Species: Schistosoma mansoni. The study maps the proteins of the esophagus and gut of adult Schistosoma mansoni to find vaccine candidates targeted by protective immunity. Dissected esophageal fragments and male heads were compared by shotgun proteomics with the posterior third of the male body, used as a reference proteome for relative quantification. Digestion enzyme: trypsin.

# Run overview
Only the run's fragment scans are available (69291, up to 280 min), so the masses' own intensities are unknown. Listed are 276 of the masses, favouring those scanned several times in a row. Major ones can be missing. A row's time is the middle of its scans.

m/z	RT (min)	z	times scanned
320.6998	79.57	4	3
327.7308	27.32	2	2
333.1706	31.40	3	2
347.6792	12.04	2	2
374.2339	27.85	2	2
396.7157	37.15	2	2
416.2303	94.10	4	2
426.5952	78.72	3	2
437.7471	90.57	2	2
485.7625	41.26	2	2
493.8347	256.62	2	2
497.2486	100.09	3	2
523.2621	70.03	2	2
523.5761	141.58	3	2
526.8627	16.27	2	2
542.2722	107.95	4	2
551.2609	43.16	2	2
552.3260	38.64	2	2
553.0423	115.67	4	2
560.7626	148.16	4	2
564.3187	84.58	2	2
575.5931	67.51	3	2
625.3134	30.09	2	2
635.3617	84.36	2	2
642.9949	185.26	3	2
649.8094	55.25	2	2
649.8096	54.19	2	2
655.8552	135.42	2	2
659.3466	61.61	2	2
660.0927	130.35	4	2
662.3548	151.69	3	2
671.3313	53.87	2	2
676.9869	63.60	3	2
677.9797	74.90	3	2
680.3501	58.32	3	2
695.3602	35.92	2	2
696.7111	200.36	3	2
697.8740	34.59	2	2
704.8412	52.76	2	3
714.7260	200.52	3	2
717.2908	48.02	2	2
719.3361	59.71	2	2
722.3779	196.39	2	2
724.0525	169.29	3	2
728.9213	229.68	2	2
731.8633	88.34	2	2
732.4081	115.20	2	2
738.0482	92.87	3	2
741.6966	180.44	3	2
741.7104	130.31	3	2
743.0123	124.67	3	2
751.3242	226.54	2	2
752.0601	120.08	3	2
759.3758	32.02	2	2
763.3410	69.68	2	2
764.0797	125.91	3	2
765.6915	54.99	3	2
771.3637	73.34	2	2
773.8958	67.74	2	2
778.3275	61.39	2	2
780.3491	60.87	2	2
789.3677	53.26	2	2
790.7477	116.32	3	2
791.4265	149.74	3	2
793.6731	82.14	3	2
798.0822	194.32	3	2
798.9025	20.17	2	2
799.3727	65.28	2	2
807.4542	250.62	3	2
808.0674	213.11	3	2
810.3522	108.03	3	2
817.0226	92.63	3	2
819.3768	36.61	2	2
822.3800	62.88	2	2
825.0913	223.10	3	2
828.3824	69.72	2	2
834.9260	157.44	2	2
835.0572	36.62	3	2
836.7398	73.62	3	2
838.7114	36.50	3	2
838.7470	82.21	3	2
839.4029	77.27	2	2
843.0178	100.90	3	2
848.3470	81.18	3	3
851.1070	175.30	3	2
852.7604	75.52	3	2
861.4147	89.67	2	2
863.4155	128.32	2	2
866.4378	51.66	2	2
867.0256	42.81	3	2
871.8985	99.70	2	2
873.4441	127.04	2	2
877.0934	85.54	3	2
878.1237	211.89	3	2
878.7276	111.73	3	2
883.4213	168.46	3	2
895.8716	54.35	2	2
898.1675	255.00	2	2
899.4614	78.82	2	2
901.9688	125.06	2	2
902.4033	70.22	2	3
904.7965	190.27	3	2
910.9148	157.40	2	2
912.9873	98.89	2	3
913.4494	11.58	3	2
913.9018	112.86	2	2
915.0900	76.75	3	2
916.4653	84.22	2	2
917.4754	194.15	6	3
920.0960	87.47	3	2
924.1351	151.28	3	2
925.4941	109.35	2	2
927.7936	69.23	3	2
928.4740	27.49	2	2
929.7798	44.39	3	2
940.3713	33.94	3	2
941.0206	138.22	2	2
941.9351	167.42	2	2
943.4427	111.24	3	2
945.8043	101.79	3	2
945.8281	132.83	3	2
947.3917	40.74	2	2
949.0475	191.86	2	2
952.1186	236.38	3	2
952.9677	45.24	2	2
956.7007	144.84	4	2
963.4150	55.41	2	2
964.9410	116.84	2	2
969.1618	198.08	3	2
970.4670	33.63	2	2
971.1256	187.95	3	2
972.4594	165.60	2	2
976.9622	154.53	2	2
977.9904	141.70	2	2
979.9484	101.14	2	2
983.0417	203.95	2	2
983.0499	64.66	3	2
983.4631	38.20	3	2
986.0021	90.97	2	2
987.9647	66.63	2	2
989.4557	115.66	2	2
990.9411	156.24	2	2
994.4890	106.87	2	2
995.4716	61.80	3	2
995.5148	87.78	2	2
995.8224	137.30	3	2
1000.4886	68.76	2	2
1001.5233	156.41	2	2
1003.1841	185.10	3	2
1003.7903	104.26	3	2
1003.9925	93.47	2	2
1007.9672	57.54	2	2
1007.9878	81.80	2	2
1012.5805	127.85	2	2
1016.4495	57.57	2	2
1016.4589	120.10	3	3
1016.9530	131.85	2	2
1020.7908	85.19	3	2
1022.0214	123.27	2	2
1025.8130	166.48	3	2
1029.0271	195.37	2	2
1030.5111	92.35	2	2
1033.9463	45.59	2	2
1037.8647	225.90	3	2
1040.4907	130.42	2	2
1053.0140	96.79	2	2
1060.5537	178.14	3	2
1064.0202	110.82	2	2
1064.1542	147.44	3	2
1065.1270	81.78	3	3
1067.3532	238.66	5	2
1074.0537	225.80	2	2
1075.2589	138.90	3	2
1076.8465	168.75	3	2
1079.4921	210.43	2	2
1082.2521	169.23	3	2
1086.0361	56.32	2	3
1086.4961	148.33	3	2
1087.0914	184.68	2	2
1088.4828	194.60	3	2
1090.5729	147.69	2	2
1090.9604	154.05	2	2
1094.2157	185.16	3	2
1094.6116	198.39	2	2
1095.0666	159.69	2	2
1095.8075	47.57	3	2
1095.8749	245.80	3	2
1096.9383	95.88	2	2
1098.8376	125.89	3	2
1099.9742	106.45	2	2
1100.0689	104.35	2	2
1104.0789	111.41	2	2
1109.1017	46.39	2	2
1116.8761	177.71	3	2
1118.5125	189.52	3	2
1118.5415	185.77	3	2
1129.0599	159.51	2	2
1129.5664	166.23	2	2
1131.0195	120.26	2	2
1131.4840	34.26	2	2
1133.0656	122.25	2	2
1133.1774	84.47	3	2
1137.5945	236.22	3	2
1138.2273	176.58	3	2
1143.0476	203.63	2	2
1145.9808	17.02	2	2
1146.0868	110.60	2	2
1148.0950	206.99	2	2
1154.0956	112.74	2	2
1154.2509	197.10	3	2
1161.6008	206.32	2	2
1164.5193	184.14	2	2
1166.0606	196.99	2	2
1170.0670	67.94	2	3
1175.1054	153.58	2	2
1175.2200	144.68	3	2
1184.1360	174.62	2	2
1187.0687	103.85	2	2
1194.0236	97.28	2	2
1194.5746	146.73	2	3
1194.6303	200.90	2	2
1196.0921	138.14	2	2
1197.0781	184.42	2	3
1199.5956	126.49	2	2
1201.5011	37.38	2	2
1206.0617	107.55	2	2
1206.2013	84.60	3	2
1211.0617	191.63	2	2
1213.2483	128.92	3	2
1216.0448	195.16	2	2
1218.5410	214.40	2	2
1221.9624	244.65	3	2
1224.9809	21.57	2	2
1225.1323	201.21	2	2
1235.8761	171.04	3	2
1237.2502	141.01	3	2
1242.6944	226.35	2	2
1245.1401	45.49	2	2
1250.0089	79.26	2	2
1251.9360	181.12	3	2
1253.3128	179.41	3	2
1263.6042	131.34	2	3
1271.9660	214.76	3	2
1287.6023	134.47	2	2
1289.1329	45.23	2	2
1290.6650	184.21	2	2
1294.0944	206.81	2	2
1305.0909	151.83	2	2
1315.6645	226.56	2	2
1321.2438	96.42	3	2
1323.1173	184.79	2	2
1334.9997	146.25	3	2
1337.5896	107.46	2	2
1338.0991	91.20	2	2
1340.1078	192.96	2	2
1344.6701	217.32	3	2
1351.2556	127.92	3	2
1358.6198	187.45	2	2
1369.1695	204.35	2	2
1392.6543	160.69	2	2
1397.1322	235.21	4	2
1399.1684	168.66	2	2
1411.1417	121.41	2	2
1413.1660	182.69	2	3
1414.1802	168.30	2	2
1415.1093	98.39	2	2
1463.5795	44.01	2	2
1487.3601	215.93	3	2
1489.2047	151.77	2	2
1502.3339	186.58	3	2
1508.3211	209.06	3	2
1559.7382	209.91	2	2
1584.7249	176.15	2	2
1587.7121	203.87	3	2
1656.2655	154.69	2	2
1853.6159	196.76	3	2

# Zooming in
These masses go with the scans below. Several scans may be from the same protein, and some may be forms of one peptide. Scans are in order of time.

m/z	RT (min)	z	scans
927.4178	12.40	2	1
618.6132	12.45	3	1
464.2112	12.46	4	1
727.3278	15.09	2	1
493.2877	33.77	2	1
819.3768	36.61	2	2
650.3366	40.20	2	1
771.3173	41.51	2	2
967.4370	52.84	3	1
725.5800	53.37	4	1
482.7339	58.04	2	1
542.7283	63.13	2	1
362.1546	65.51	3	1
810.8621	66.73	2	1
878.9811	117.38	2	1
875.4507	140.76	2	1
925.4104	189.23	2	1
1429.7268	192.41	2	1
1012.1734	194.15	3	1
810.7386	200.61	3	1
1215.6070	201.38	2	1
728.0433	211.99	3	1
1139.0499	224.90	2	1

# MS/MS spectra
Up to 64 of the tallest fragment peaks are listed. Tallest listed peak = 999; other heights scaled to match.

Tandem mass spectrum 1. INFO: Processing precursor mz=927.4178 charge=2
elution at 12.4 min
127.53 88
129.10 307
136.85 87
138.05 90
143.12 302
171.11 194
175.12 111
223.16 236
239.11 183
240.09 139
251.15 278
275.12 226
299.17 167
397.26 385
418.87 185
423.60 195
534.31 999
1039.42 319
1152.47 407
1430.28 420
Sequence: AVQQC(cam)HC(cam)SPHDHHLK
Match confidence: strong, 90%
Protein: Uncharacterized protein (C4Q310)
Marked peaks:
y(1)-H2O	129.10
a(2)	143.12
b(2)	171.11
b(3)	299.17
y(3)	397.26
y(4)	534.31

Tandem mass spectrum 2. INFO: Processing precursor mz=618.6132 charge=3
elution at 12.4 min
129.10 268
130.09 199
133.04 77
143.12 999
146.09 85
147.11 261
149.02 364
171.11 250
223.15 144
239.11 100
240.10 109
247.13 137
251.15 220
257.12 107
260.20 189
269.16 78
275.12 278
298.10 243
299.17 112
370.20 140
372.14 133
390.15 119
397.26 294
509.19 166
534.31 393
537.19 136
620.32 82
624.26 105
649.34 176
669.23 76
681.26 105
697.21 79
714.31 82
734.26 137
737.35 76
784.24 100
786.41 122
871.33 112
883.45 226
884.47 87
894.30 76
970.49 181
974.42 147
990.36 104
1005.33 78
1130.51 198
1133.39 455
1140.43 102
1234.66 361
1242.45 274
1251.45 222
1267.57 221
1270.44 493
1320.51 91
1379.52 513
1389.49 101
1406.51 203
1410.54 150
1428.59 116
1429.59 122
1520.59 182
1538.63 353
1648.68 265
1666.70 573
The same neutral mass as scan 1, in a different charge state and at about the same time. Recurring here: scan 1's b(2), b(3), y(3) and y(4).
Sequence: AVQQC(cam)HC(cam)SPHDHHLK
Match confidence: very strong, 99%
Protein: Uncharacterized protein (C4Q310)
Marked peaks:
y(1)-H2O	129.10
y(1)-NH3	130.09
immonium C(cam)	133.04
a(2)	143.12
y(1)	147.11
b(2)	171.11
y(2)	260.20
b(3)	299.17
int(HDH)	390.15
y(3)	397.26
y(4)	534.31
int(PHDHH)	624.26
y(5)	649.34
y(11)^2	714.31
int(PHDHHL)	737.35
y(6)	786.41
y(7)	883.45
y(8)	970.49
y(9)	1130.51
y(10)	1267.57
b(11)	1320.51
y(12)-NH3	1538.63
y(13)-NH3	1666.70

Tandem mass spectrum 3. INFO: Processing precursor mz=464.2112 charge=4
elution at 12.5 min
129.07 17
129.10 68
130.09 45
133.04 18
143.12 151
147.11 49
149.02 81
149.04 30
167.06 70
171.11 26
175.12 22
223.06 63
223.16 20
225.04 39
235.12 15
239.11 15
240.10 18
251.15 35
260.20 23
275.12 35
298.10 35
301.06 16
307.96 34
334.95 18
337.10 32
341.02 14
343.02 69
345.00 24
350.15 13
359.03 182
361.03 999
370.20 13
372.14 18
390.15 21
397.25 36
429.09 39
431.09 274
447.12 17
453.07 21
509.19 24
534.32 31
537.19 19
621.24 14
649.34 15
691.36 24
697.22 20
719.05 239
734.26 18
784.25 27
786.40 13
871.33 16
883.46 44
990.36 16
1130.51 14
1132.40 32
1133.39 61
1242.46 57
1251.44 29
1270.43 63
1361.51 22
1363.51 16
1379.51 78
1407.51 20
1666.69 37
Same neutral mass as scan 2, at another charge and at about the same time. Recurring here: scan 2's y(1), y(2), y(3), y(4), y(5), y(6), y(7) and y(9).
Sequence: AVQQC(cam)HC(cam)SPHDHHLK
Match confidence: strong, 90%
Protein: Uncharacterized protein (C4Q310)
Marked peaks:
y(1)-H2O	129.10
y(1)-NH3	130.09
immonium C(cam)	133.04
a(2)	143.12
y(1)	147.11
b(2)	171.11
y(2)	260.20
y(3)	397.25
y(4)	534.32
y(5)	649.34
y(6)	786.40
y(7)	883.46
y(9)	1130.51
y(13)-NH3	1666.69

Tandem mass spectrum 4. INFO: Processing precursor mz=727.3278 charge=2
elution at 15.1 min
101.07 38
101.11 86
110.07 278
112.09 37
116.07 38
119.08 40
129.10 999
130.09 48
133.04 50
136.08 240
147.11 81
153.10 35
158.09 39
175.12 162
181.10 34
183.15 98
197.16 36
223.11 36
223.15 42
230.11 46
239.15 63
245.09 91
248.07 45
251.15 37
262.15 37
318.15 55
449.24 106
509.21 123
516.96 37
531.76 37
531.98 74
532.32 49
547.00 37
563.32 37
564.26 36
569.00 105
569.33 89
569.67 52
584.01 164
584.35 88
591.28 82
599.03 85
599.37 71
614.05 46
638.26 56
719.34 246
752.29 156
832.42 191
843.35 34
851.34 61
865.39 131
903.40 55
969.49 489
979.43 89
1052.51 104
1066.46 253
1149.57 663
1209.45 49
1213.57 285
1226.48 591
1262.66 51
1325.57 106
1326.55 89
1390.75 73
Sequence: KVC(cam)SNLNESC(cam)SR
Match confidence: very strong, 99%
Protein: Hypothetical Schistosoma spp. protein UPF0506 (A0A3Q0KNE4)
Marked peaks:
a(1)	101.11
immonium R-NH3	112.09
immonium C(cam)	133.04
y(1)-NH3	158.09
y(1)	175.12
y(2)	262.15
y(4)	509.21
y(5)	638.26
y(6)	752.29
y(7)	865.39
y(8)	979.43
y(9)	1066.46
y(10)	1226.48
y(11)	1325.57

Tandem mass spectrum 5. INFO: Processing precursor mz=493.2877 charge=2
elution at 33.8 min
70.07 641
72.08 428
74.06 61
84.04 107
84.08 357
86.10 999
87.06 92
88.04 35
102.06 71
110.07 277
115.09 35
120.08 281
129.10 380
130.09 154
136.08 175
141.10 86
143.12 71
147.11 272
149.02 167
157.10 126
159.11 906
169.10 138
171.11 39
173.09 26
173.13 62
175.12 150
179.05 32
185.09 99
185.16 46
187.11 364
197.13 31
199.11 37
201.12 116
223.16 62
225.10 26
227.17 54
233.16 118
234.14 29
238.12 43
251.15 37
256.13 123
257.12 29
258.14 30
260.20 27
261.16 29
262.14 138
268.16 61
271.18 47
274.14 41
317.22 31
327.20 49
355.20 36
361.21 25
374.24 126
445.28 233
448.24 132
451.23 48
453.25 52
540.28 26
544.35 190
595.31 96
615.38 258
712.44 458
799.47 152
Sequence: SVSPAVAGGIK
Match confidence: very strong, 99%
Protein: Uncharacterized protein (C4Q310)
Marked peaks:
immonium P	70.07
immonium V	72.08
immonium K-NH3	84.08
immonium L/I	86.10
y(1)-H2O	129.10
y(1)-NH3	130.09
int(AV-CO)	143.12
y(1)	147.11
int(SP-CO)	157.10
a(2)	159.11
b(2)-H2O	169.10
int(AV)	171.11
int(SP)	185.09
b(2)	187.11
b(3)-H2O	256.13
y(2)	260.20
int(PAV)	268.16
b(3)	274.14
y(3)	317.22
int(VSPA)	355.20
y(4)	374.24
y(5)	445.28
int(PAVAGG)	453.25
y(6)	544.35
y(7)	615.38
y(8)	712.44
y(9)	799.47

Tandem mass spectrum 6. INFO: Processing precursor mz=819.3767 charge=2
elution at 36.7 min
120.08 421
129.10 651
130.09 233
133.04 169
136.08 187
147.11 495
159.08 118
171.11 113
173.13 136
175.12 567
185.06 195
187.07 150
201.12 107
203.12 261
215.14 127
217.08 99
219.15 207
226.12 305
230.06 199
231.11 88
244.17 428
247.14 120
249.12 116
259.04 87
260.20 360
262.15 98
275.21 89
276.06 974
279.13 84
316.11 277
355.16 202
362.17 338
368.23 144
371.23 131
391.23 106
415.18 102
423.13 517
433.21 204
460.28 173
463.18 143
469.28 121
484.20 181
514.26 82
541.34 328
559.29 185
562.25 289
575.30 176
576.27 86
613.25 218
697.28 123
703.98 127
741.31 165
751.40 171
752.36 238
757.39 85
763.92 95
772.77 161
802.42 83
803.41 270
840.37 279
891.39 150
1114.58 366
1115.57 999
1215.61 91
Sequence: C(cam)DFTPQEEEQVKK
Match confidence: strong, 90%
Protein: S-phase kinase-associated protein 1 (G4VGF4)
Marked peaks:
immonium F	120.08
y(1)-H2O	129.10
y(1)-NH3	130.09
a(1)	133.04
y(1)	147.11
y(2)	275.21
b(2)	276.06
int(PQE)	355.16
b(3)	423.13
int(PQEE)	484.20
y(9)	1114.58
y(10)	1215.61

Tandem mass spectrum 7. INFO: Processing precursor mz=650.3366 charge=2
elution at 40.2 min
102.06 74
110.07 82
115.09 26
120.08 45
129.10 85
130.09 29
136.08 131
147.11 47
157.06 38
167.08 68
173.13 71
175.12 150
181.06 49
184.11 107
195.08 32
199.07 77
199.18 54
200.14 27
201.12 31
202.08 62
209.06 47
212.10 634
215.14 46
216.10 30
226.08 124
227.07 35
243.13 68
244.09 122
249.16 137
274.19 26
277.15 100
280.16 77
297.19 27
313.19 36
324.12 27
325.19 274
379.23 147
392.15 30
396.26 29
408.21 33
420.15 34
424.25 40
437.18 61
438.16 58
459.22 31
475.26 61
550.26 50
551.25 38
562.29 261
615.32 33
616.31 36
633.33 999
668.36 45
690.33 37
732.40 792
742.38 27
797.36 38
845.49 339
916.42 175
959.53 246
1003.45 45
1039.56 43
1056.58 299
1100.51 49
Sequence: ENPNLVASSNVR
Match confidence: very strong, 99%
Protein: Uncharacterized protein (C4Q310)
Marked peaks:
a(1)	102.06
y(1)	175.12
int(NP-CO)	184.11
int(SN)	202.08
int(NP)	212.10
a(2)	216.10
b(2)-H2O	226.08
b(2)-NH3	227.07
b(2)	244.09
y(2)	274.19
b(3)-NH3	324.12
int(PNL)	325.19
int(PNLV)	424.25
b(4)-H2O	437.18
b(4)-NH3	438.16
y(4)	475.26
b(5)-H2O	550.26
y(5)	562.29
y(6)-H2O	615.32
y(6)-NH3	616.31
y(6)	633.33
y(7)	732.40
y(8)	845.49
y(9)	959.53
y(10)-NH3	1039.56
y(10)	1056.58

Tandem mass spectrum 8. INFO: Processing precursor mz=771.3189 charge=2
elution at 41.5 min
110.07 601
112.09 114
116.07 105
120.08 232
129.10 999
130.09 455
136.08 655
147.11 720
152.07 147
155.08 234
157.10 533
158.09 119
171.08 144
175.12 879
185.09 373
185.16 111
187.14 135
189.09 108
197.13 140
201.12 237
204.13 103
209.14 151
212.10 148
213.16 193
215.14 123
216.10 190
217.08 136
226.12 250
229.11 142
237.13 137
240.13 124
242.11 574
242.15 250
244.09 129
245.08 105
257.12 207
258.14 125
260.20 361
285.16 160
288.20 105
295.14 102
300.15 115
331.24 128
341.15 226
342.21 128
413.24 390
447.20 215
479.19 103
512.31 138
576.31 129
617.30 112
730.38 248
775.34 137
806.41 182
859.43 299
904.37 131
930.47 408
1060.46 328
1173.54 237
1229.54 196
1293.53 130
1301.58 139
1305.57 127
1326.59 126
Sequence: SPGADEM(ox)M(ox)DNMALK
Match confidence: strong, 85%
Protein: Uncharacterized protein (C4Q310)
Marked peaks:
y(1)-H2O	129.10
y(1)-NH3	130.09
y(1)	147.11
a(2)	157.10
b(2)	185.09
int(PGA)	226.12
b(3)	242.11
int(GAD)	244.09
y(2)	260.20
b(4)-H2O	295.14
y(3)	331.24
int(PGAD)	341.15

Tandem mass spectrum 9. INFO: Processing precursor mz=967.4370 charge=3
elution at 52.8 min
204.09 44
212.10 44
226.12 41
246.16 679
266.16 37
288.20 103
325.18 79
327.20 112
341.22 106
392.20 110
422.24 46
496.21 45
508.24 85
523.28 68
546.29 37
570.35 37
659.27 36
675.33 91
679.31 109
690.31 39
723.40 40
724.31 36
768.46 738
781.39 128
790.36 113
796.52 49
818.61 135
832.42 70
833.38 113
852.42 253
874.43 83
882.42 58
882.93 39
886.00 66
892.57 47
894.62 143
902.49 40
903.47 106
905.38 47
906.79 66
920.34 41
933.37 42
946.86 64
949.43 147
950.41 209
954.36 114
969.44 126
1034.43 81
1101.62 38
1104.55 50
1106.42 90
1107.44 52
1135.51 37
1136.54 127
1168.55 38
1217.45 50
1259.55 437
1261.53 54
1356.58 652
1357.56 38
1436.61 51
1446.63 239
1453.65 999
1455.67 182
Sequence: VIQWC(cam)TYHKDDPPPQEDDENKER as its M+1 isotope
Match confidence: strong, 90%
Protein: S-phase kinase-associated protein 1 (G4VGF4)
Marked peaks:
b(3)	341.22
int(HKDD)	496.21
y(4)	546.29
y(5)	675.33
y(6)	790.36
y(7)	905.38
y(8)	1034.43
y(10)	1259.55
y(11)	1356.58
y(12)-NH3	1436.61
b(11)	1446.63
y(12)	1453.65

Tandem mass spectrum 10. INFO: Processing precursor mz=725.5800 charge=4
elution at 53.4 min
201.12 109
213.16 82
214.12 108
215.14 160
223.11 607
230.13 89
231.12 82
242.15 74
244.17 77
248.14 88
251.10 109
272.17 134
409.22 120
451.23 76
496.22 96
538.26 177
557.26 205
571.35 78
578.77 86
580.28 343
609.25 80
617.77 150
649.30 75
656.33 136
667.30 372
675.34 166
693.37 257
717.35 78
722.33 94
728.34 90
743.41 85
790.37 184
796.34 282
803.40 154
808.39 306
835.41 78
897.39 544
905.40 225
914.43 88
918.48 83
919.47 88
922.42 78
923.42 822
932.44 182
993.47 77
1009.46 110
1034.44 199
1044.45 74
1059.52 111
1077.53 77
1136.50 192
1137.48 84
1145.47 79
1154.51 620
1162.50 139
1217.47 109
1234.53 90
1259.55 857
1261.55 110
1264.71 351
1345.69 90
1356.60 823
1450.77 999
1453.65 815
Sequence: VIQWC(cam)TYHKDDPPPQEDDENKER
Match confidence: strong, 90%
Protein: S-phase kinase-associated protein 1 (G4VGF4)
Marked peaks:
b(2)	213.16
int(HKDD)	496.22
y(5)	675.34
y(6)	790.37
y(15)-H2O^2	897.39
y(7)	905.40
y(8)	1034.44
y(9)-NH3	1145.47
y(9)	1162.50
b(20)^2	1234.53
y(10)	1259.55
y(11)	1356.60
y(12)	1453.65

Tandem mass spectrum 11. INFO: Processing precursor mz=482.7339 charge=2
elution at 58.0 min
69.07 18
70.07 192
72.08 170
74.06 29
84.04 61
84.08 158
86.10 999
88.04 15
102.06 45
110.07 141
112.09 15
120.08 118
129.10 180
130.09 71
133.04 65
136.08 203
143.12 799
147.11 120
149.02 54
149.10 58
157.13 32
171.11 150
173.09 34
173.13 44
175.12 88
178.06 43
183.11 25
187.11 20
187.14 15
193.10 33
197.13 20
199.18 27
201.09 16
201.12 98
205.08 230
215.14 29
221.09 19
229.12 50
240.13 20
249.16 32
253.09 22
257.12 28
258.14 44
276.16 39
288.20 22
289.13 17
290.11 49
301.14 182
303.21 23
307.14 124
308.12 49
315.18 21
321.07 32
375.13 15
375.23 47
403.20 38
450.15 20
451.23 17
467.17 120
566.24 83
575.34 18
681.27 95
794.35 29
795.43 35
Sequence: GLLDVC(cam)C(cam)K
Match confidence: very strong, 99%
Protein: S-phase kinase-associated protein 1 (G4VGF4)
Marked peaks:
immonium V	72.08
immonium K-NH3	84.08
immonium L/I	86.10
immonium D	88.04
y(1)-H2O	129.10
y(1)-NH3	130.09
immonium C(cam)	133.04
a(2)	143.12
y(1)	147.11
b(2)	171.11
int(LD-CO)	201.12
int(LD)	229.12
y(2)-H2O	289.13
y(2)-NH3	290.11
y(2)	307.14
int(C(cam)C(cam))	321.07
int(DVC(cam))	375.13
y(3)-NH3	450.15
y(3)	467.17
y(4)	566.24
y(5)	681.27
y(6)	794.35

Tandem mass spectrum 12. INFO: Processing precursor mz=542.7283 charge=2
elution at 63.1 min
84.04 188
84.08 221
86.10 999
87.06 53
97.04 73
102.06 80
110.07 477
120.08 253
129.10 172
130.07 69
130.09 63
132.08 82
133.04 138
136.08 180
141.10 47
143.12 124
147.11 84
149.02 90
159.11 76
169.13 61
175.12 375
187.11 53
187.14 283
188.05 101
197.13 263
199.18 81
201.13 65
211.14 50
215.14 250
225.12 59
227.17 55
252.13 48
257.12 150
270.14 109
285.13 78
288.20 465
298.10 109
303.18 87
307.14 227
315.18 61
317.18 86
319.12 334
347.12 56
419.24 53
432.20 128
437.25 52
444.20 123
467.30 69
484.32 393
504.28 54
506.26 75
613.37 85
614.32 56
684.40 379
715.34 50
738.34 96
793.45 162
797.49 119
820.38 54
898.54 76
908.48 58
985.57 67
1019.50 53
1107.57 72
Sequence: C(cam)WFFHC(cam)K
Match confidence: very strong, 98%
Protein: Hypothetical Schistosoma spp. protein UPF0506 (A0A3Q0KNE4)
Marked peaks:
immonium K-NH3	84.08
immonium H	110.07
immonium F	120.08
y(1)-H2O	129.10
y(1)-NH3	130.09
a(1)	133.04
y(1)	147.11
y(2)	307.14
a(2)	319.12
b(2)	347.12
int(FFH)	432.20
y(3)	444.20
y(5)	738.34
Probable co-eluting peptide: VSTLAEPLVR, charge 2, m/z 542.82; its peaks: y(1) 175.12, b(2) 187.11, y(4) 484.32, y(5) 613.37, y(6) 684.40, y(7) 797.49, y(8) 898.54, y(9) 985.57

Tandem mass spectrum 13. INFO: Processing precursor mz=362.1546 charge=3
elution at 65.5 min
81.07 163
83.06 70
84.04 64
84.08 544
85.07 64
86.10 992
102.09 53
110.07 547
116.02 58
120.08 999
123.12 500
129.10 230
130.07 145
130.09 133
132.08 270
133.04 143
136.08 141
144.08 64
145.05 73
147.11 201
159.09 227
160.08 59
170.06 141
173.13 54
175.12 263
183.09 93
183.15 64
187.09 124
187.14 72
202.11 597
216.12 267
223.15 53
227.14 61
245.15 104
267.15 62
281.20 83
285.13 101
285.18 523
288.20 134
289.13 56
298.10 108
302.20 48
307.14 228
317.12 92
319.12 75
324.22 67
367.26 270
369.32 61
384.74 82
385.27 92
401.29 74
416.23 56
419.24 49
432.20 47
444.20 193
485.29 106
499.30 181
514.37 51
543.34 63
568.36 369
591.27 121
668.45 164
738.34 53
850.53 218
Same neutral mass as scan 12, at another charge, but 2 min later. The peaks in common include that scan's y(1), y(2), y(3) and y(5).
Sequence: C(cam)WFFHC(cam)K
Match confidence: very strong, 98%
Protein: Hypothetical Schistosoma spp. protein UPF0506 (A0A3Q0KNE4)
Marked peaks:
immonium K-NH3	84.08
immonium H	110.07
immonium F	120.08
y(1)-H2O	129.10
y(1)-NH3	130.09
a(1)	133.04
y(1)	147.11
immonium W	159.09
y(2)-H2O	289.13
y(2)	307.14
a(2)	319.12
int(FFH)	432.20
y(3)	444.20
y(4)	591.27
y(5)	738.34

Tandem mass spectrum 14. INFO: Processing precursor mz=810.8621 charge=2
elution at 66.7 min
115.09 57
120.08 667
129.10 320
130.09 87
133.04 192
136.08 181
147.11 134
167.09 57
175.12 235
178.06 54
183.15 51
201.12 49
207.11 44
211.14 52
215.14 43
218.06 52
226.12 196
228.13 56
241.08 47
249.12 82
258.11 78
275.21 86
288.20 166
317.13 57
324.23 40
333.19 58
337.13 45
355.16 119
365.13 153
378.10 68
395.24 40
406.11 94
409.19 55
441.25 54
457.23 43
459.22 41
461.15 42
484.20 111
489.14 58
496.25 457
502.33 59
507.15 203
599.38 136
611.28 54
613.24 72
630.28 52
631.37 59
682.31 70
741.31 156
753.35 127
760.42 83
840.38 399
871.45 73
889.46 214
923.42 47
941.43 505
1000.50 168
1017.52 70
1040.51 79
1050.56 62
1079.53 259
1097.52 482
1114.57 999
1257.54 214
Relative to scan 6, the neutral mass is about 17.03 Da lighter. Shared peaks include scan 6's y(1), y(2) and y(9). Moved by the same mass: scan 6's b(3) to 406.11.
Sequence: C(pyrocam)DFTPQEEEQVKK
Match confidence: moderate, 70%
Protein: S-phase kinase-associated protein 1 (G4VGF4), if the peptide is right
Marked peaks:
immonium F	120.08
y(1)-H2O	129.10
y(1)-NH3	130.09
y(1)	147.11
y(2)	275.21
int(PQE)	355.16
b(3)	406.11
int(PQEE)	484.20
b(4)-H2O	489.14
y(4)	502.33
b(4)	507.15
y(5)	631.37
int(PQEEEQ)	741.31
y(6)	760.42
y(7)-H2O	871.45
y(7)	889.46
y(8)-NH3	1000.50
y(8)	1017.52
y(9)	1114.57

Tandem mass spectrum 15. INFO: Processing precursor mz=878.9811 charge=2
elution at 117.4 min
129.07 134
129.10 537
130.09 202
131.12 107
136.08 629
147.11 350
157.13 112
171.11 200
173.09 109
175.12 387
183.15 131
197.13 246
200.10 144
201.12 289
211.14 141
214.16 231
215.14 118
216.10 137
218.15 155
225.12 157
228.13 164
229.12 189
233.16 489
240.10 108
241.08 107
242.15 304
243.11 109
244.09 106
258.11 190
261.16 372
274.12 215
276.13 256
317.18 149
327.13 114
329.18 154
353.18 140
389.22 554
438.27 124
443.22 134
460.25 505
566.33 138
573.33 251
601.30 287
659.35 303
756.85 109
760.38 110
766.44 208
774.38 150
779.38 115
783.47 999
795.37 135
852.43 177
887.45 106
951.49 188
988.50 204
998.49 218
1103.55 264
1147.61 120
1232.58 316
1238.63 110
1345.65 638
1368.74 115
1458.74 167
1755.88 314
Sequence: LFQLQESQPLLNQAK
Match confidence: very strong, 99%
Protein: 39S ribosomal protein L30, mitochondrial (A0A3Q0KJV4)
Marked peaks:
y(1)-H2O	129.10
y(1)-NH3	130.09
y(1)	147.11
y(2)-NH3	201.12
y(2)	218.15
a(2)	233.16
b(2)	261.16
y(3)-NH3	329.18
b(3)	389.22
int(PLLN)	438.27
y(4)-NH3	443.22
y(4)	460.25
int(PLLNQ)	566.33
y(5)	573.33
y(7)-NH3	766.44
y(7)	783.47
y(11)-NH3	1238.63
y(12)	1368.74
Probable co-eluting peptide: TAQILEDTLDEQINR, charge 2, m/z 879.94; its peaks: b(2) 173.09, y(1) 175.12, y(7) 887.45, y(8) 988.50, y(10) 1232.58, y(11) 1345.65, y(12) 1458.74

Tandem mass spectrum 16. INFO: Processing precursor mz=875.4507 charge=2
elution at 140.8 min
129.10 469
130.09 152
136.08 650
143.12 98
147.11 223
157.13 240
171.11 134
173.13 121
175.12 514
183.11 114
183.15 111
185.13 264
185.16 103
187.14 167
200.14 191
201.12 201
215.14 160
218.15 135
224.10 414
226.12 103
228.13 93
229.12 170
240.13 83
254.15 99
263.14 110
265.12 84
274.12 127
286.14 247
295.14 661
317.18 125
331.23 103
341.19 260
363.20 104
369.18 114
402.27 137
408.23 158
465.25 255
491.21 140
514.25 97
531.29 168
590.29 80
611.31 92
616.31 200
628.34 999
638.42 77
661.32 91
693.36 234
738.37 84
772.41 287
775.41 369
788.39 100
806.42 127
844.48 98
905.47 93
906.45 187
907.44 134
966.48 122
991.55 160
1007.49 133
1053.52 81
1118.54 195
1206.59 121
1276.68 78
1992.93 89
Sequence: LASSDGEVFDIDVAIAK
Match confidence: very strong, 99%
Protein: S-phase kinase-associated protein 1 (G4VGF4)
Marked peaks:
y(1)-H2O	129.10
y(1)-NH3	130.09
y(1)	147.11
a(2)	157.13
b(2)	185.13
y(2)-H2O	200.14
y(2)-NH3	201.12
y(2)	218.15
b(3)-H2O	254.15
y(3)	331.23
y(4)	402.27
y(8)	844.48
y(9)	991.55
y(12)	1276.68

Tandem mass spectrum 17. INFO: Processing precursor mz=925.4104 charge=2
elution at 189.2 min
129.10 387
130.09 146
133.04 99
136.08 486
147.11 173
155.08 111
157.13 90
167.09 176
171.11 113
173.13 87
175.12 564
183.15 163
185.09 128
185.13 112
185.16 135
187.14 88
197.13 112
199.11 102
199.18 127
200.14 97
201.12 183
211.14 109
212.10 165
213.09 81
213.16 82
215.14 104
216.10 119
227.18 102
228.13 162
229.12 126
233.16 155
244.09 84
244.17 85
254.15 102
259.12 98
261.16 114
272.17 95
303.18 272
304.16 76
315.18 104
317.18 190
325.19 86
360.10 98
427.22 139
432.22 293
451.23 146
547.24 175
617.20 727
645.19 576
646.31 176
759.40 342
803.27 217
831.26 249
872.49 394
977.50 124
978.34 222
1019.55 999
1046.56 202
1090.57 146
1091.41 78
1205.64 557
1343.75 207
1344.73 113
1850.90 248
Sequence: C(pyrocam)FC(cam)GHWFLLVDEQR
Match confidence: moderate, 70%
Protein: Uncharacterized protein (C4Q310), if the peptide is right
Marked peaks:
immonium C(cam)	133.04
y(1)	175.12
y(2)	303.18
y(3)	432.22
y(4)	547.24
a(5)	617.20
b(5)	645.19
y(5)	646.31
y(6)	759.40
b(6)	831.26
y(7)	872.49
b(7)	978.34
y(8)	1019.55
b(8)	1091.41
y(9)	1205.64

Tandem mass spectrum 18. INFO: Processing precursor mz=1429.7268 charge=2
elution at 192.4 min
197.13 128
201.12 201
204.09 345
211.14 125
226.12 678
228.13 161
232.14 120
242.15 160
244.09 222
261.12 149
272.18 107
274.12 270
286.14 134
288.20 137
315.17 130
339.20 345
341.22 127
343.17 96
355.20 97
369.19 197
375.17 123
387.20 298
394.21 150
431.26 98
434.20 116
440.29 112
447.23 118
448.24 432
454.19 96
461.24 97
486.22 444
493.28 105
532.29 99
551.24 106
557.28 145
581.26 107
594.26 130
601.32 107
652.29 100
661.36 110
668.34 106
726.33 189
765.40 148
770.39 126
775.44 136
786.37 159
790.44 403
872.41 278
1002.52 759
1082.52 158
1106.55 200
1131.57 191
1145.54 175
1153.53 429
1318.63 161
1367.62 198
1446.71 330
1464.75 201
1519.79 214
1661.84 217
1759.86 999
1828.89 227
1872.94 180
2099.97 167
Sequence: LSWLQEDLIAEISEVEPDTSRGEIK as its M+1 isotope
Match confidence: strong, 90%
Protein: Uncharacterized protein (C4Q310)
Marked peaks:
b(2)	201.12
b(3)-H2O	369.19
b(3)	387.20
int(LQED)	486.22
int(WLQE)	557.28
y(7)	790.44
b(7)	872.41
y(9)	1002.52
y(20)-H2O^2	1106.55
y(10)	1131.57
y(13)	1446.71
y(16)	1759.86
y(17)	1872.94

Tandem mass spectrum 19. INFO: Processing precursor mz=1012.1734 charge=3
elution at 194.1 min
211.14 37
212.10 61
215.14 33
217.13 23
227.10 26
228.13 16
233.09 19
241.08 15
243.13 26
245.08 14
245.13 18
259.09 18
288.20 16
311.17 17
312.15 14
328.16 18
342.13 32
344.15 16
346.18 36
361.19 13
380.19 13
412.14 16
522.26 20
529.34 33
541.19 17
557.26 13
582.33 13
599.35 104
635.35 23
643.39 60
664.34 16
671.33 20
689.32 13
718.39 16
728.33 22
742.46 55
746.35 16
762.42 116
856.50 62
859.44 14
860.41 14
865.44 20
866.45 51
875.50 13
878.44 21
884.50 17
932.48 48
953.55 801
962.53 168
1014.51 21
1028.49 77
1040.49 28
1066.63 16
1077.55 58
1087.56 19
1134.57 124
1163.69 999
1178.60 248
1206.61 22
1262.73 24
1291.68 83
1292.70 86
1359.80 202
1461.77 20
Sequence: TMLDDLGLEEQGDEEPVPLPNVNAGILR
Match confidence: strong, 90%
Protein: S-phase kinase-associated protein 1 (G4VGF4)
Marked peaks:
int(PL)	211.14
int(PN)	212.10
int(LE-CO)	215.14
int(ML-CO)	217.13
int(EP)	227.10
b(2)	233.09
int(EE-H2O)	241.08
int(LE)	243.13
int(DE)	245.08
int(ML)	245.13
int(EE)	259.09
y(2)	288.20
int(PNV)	311.17
b(3)-H2O	328.16
int(LDD)	344.15
b(3)	346.18
y(5)	529.34
int(PLPNVN)	635.35
y(6)	643.39
b(6)	689.32
b(7)-H2O	728.33
y(7)	742.46
b(7)	746.35
y(8)	856.50
y(9)	953.55
y(10)	1066.63
y(11)	1163.69
y(13)	1359.80

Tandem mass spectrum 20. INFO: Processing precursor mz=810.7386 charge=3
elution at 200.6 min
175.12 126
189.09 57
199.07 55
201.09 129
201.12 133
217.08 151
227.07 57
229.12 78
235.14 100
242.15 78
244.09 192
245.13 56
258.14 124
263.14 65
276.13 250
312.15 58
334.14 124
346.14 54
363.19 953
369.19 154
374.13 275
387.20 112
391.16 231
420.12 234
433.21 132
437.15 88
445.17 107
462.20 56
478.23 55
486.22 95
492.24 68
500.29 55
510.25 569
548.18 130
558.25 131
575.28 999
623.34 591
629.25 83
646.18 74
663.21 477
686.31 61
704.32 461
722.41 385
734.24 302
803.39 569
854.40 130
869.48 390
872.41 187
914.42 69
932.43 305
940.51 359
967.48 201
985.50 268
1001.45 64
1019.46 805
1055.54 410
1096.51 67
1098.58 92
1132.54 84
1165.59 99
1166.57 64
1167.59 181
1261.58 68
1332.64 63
Sequence: LSWLQEDLIAEISEVEPDTSR
Match confidence: very strong, 99%
Protein: Uncharacterized protein (C4Q310)
Marked peaks:
y(1)	175.12
b(2)	201.12
y(2)-NH3	245.13
b(3)-H2O	369.19
b(3)	387.20
y(4)	478.23
int(LQED)	486.22
b(4)	500.29
y(5)-NH3	558.25
y(5)	575.28
y(6)-H2O	686.31
y(6)	704.32
y(7)	803.39
b(7)-H2O	854.40
b(7)	872.41
y(8)-H2O	914.42
y(8)	932.43
b(8)-H2O	967.48
b(8)	985.50
y(9)-H2O	1001.45
y(9)	1019.46
b(9)	1098.58
y(10)	1132.54
y(11)	1261.58
y(12)	1332.64

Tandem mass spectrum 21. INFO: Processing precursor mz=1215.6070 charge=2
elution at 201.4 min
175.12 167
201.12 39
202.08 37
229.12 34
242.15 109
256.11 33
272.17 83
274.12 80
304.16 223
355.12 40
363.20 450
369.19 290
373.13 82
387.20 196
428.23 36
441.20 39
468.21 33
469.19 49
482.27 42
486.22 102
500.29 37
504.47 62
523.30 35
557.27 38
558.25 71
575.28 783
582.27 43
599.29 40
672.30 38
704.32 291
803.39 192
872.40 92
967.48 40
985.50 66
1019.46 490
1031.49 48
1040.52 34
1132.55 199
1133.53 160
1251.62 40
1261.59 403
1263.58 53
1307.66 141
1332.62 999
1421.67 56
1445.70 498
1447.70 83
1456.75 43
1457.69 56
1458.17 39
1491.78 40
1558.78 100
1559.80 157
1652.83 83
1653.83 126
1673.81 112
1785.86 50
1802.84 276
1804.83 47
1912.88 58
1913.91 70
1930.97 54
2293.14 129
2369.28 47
The same neutral mass as scan 20, at another charge. Recurring here: scan 20's y(1), y(5), y(6), y(7), y(9), y(10), y(11) and y(12).
Sequence: LSWLQEDLIAEISEVEPDTSR
Match confidence: very strong, 99%
Protein: Uncharacterized protein (C4Q310)
Marked peaks:
y(1)	175.12
b(2)	201.12
int(DL)	229.12
int(LQ)	242.15
int(SW-H2O)	256.11
int(SW)	274.12
int(QED-H2O)	355.12
y(3)	363.20
b(3)-H2O	369.19
int(QED)	373.13
b(3)	387.20
int(WLQ)	428.23
int(VEPD)	441.20
b(4)-H2O	482.27
int(LQED)	486.22
b(4)	500.29
y(5)-H2O	557.27
y(5)-NH3	558.25
y(5)	575.28
y(6)	704.32
y(7)	803.39
b(7)	872.40
b(8)-H2O	967.48
b(8)	985.50
y(9)	1019.46
y(10)	1132.55
y(11)	1261.59
y(12)	1332.62
y(13)	1445.70
y(14)	1558.78
y(14) M+1	1559.80
y(15)	1673.81
y(16)-NH3	1785.86
y(16)	1802.84
y(17)-NH3	1913.91

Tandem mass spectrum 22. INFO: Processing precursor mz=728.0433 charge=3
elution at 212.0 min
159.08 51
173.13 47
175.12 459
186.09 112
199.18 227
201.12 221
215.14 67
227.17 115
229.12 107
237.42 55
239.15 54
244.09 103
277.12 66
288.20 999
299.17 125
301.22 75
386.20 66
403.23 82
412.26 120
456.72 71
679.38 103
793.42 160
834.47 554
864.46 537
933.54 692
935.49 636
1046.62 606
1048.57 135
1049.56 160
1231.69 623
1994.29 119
Sequence: VDQGTLFELMLAANYLDIR
Match confidence: strong, 90%
Protein: S-phase kinase-associated protein 1 (G4VGF4)
Marked peaks:
int(GT)	159.08
y(1)	175.12
int(QG)	186.09
int(LD-CO)	201.12
int(TL)	215.14
int(LD)	229.12
int(DQ)	244.09
int(FE)	277.12
y(2)	288.20
y(3)-NH3	386.20
y(3)	403.23
y(5)	679.38
y(6)	793.42
y(7)	864.46
y(8)	935.49
y(9)	1048.57

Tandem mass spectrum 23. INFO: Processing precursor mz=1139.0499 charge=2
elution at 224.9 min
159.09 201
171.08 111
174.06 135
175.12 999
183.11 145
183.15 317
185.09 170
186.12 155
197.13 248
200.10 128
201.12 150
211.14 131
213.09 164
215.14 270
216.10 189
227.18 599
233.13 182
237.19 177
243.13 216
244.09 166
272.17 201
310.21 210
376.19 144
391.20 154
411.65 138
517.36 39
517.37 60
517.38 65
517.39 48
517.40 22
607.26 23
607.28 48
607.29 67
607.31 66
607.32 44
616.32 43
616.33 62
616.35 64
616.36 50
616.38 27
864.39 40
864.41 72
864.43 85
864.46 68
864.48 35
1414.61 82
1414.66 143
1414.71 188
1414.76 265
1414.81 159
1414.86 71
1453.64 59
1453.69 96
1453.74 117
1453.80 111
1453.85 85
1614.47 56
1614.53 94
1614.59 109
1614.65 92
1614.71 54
Sequence: unidentified

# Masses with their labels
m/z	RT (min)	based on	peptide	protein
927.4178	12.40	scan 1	AVQQC(cam)HC(cam)SPHDHHLK	Uncharacterized protein (C4Q310)
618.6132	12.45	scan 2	AVQQC(cam)HC(cam)SPHDHHLK	Uncharacterized protein (C4Q310)
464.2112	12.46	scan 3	AVQQC(cam)HC(cam)SPHDHHLK	Uncharacterized protein (C4Q310)
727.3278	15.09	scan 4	KVC(cam)SNLNESC(cam)SR	Hypothetical Schistosoma spp. protein UPF0506 (A0A3Q0KNE4)
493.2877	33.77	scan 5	SVSPAVAGGIK	Uncharacterized protein (C4Q310)
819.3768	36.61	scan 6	C(cam)DFTPQEEEQVKK	S-phase kinase-associated protein 1 (G4VGF4)
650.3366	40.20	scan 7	ENPNLVASSNVR	Uncharacterized protein (C4Q310)
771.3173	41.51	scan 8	SPGADEM(ox)M(ox)DNMALK	Uncharacterized protein (C4Q310)
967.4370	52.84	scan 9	VIQWC(cam)TYHKDDPPPQEDDENKER as its M+1 isotope	S-phase kinase-associated protein 1 (G4VGF4)
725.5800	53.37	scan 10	VIQWC(cam)TYHKDDPPPQEDDENKER	S-phase kinase-associated protein 1 (G4VGF4)
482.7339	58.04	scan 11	GLLDVC(cam)C(cam)K	S-phase kinase-associated protein 1 (G4VGF4)
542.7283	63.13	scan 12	C(cam)WFFHC(cam)K	Hypothetical Schistosoma spp. protein UPF0506 (A0A3Q0KNE4)
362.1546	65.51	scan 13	C(cam)WFFHC(cam)K	Hypothetical Schistosoma spp. protein UPF0506 (A0A3Q0KNE4)
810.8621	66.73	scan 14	C(pyrocam)DFTPQEEEQVKK (uncertain)	S-phase kinase-associated protein 1 (G4VGF4), if the peptide is right
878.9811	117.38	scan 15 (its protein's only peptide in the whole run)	LFQLQESQPLLNQAK	39S ribosomal protein L30, mitochondrial (A0A3Q0KJV4) (rests on one peptide)
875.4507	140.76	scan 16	LASSDGEVFDIDVAIAK	S-phase kinase-associated protein 1 (G4VGF4)
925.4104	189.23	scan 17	C(pyrocam)FC(cam)GHWFLLVDEQR (uncertain)	Uncharacterized protein (C4Q310), if the peptide is right
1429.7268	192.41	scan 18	LSWLQEDLIAEISEVEPDTSRGEIK as its M+1 isotope	Uncharacterized protein (C4Q310)
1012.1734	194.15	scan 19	TMLDDLGLEEQGDEEPVPLPNVNAGILR	S-phase kinase-associated protein 1 (G4VGF4)
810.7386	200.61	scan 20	LSWLQEDLIAEISEVEPDTSR	Uncharacterized protein (C4Q310)
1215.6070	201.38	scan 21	LSWLQEDLIAEISEVEPDTSR	Uncharacterized protein (C4Q310)
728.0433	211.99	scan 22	VDQGTLFELMLAANYLDIR	S-phase kinase-associated protein 1 (G4VGF4)
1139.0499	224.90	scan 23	unknown	-

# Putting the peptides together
- Scans 1, 2, 3, 5, 7, 8, 18, 20 and 21: 6 peptides of Uncharacterized protein (C4Q310). These scans cover residues 23-33, 62-86, 91-117 and 188-201 of its 219 residues. Scan 17 may belong here too.
- Scans 4, 12 and 13: 2 peptides of Hypothetical Schistosoma spp. protein UPF0506 (A0A3Q0KNE4). These scans cover residues 30-41 and 82-88 of its 117 residues.
- Scans 6, 9, 10, 11, 16, 19 and 22: 6 peptides of S-phase kinase-associated protein 1 (G4VGF4). These scans cover residues 6-22, 29-56, 58-80, 95-121 and 143-155 of its 163 residues. Scan 14 may belong here too.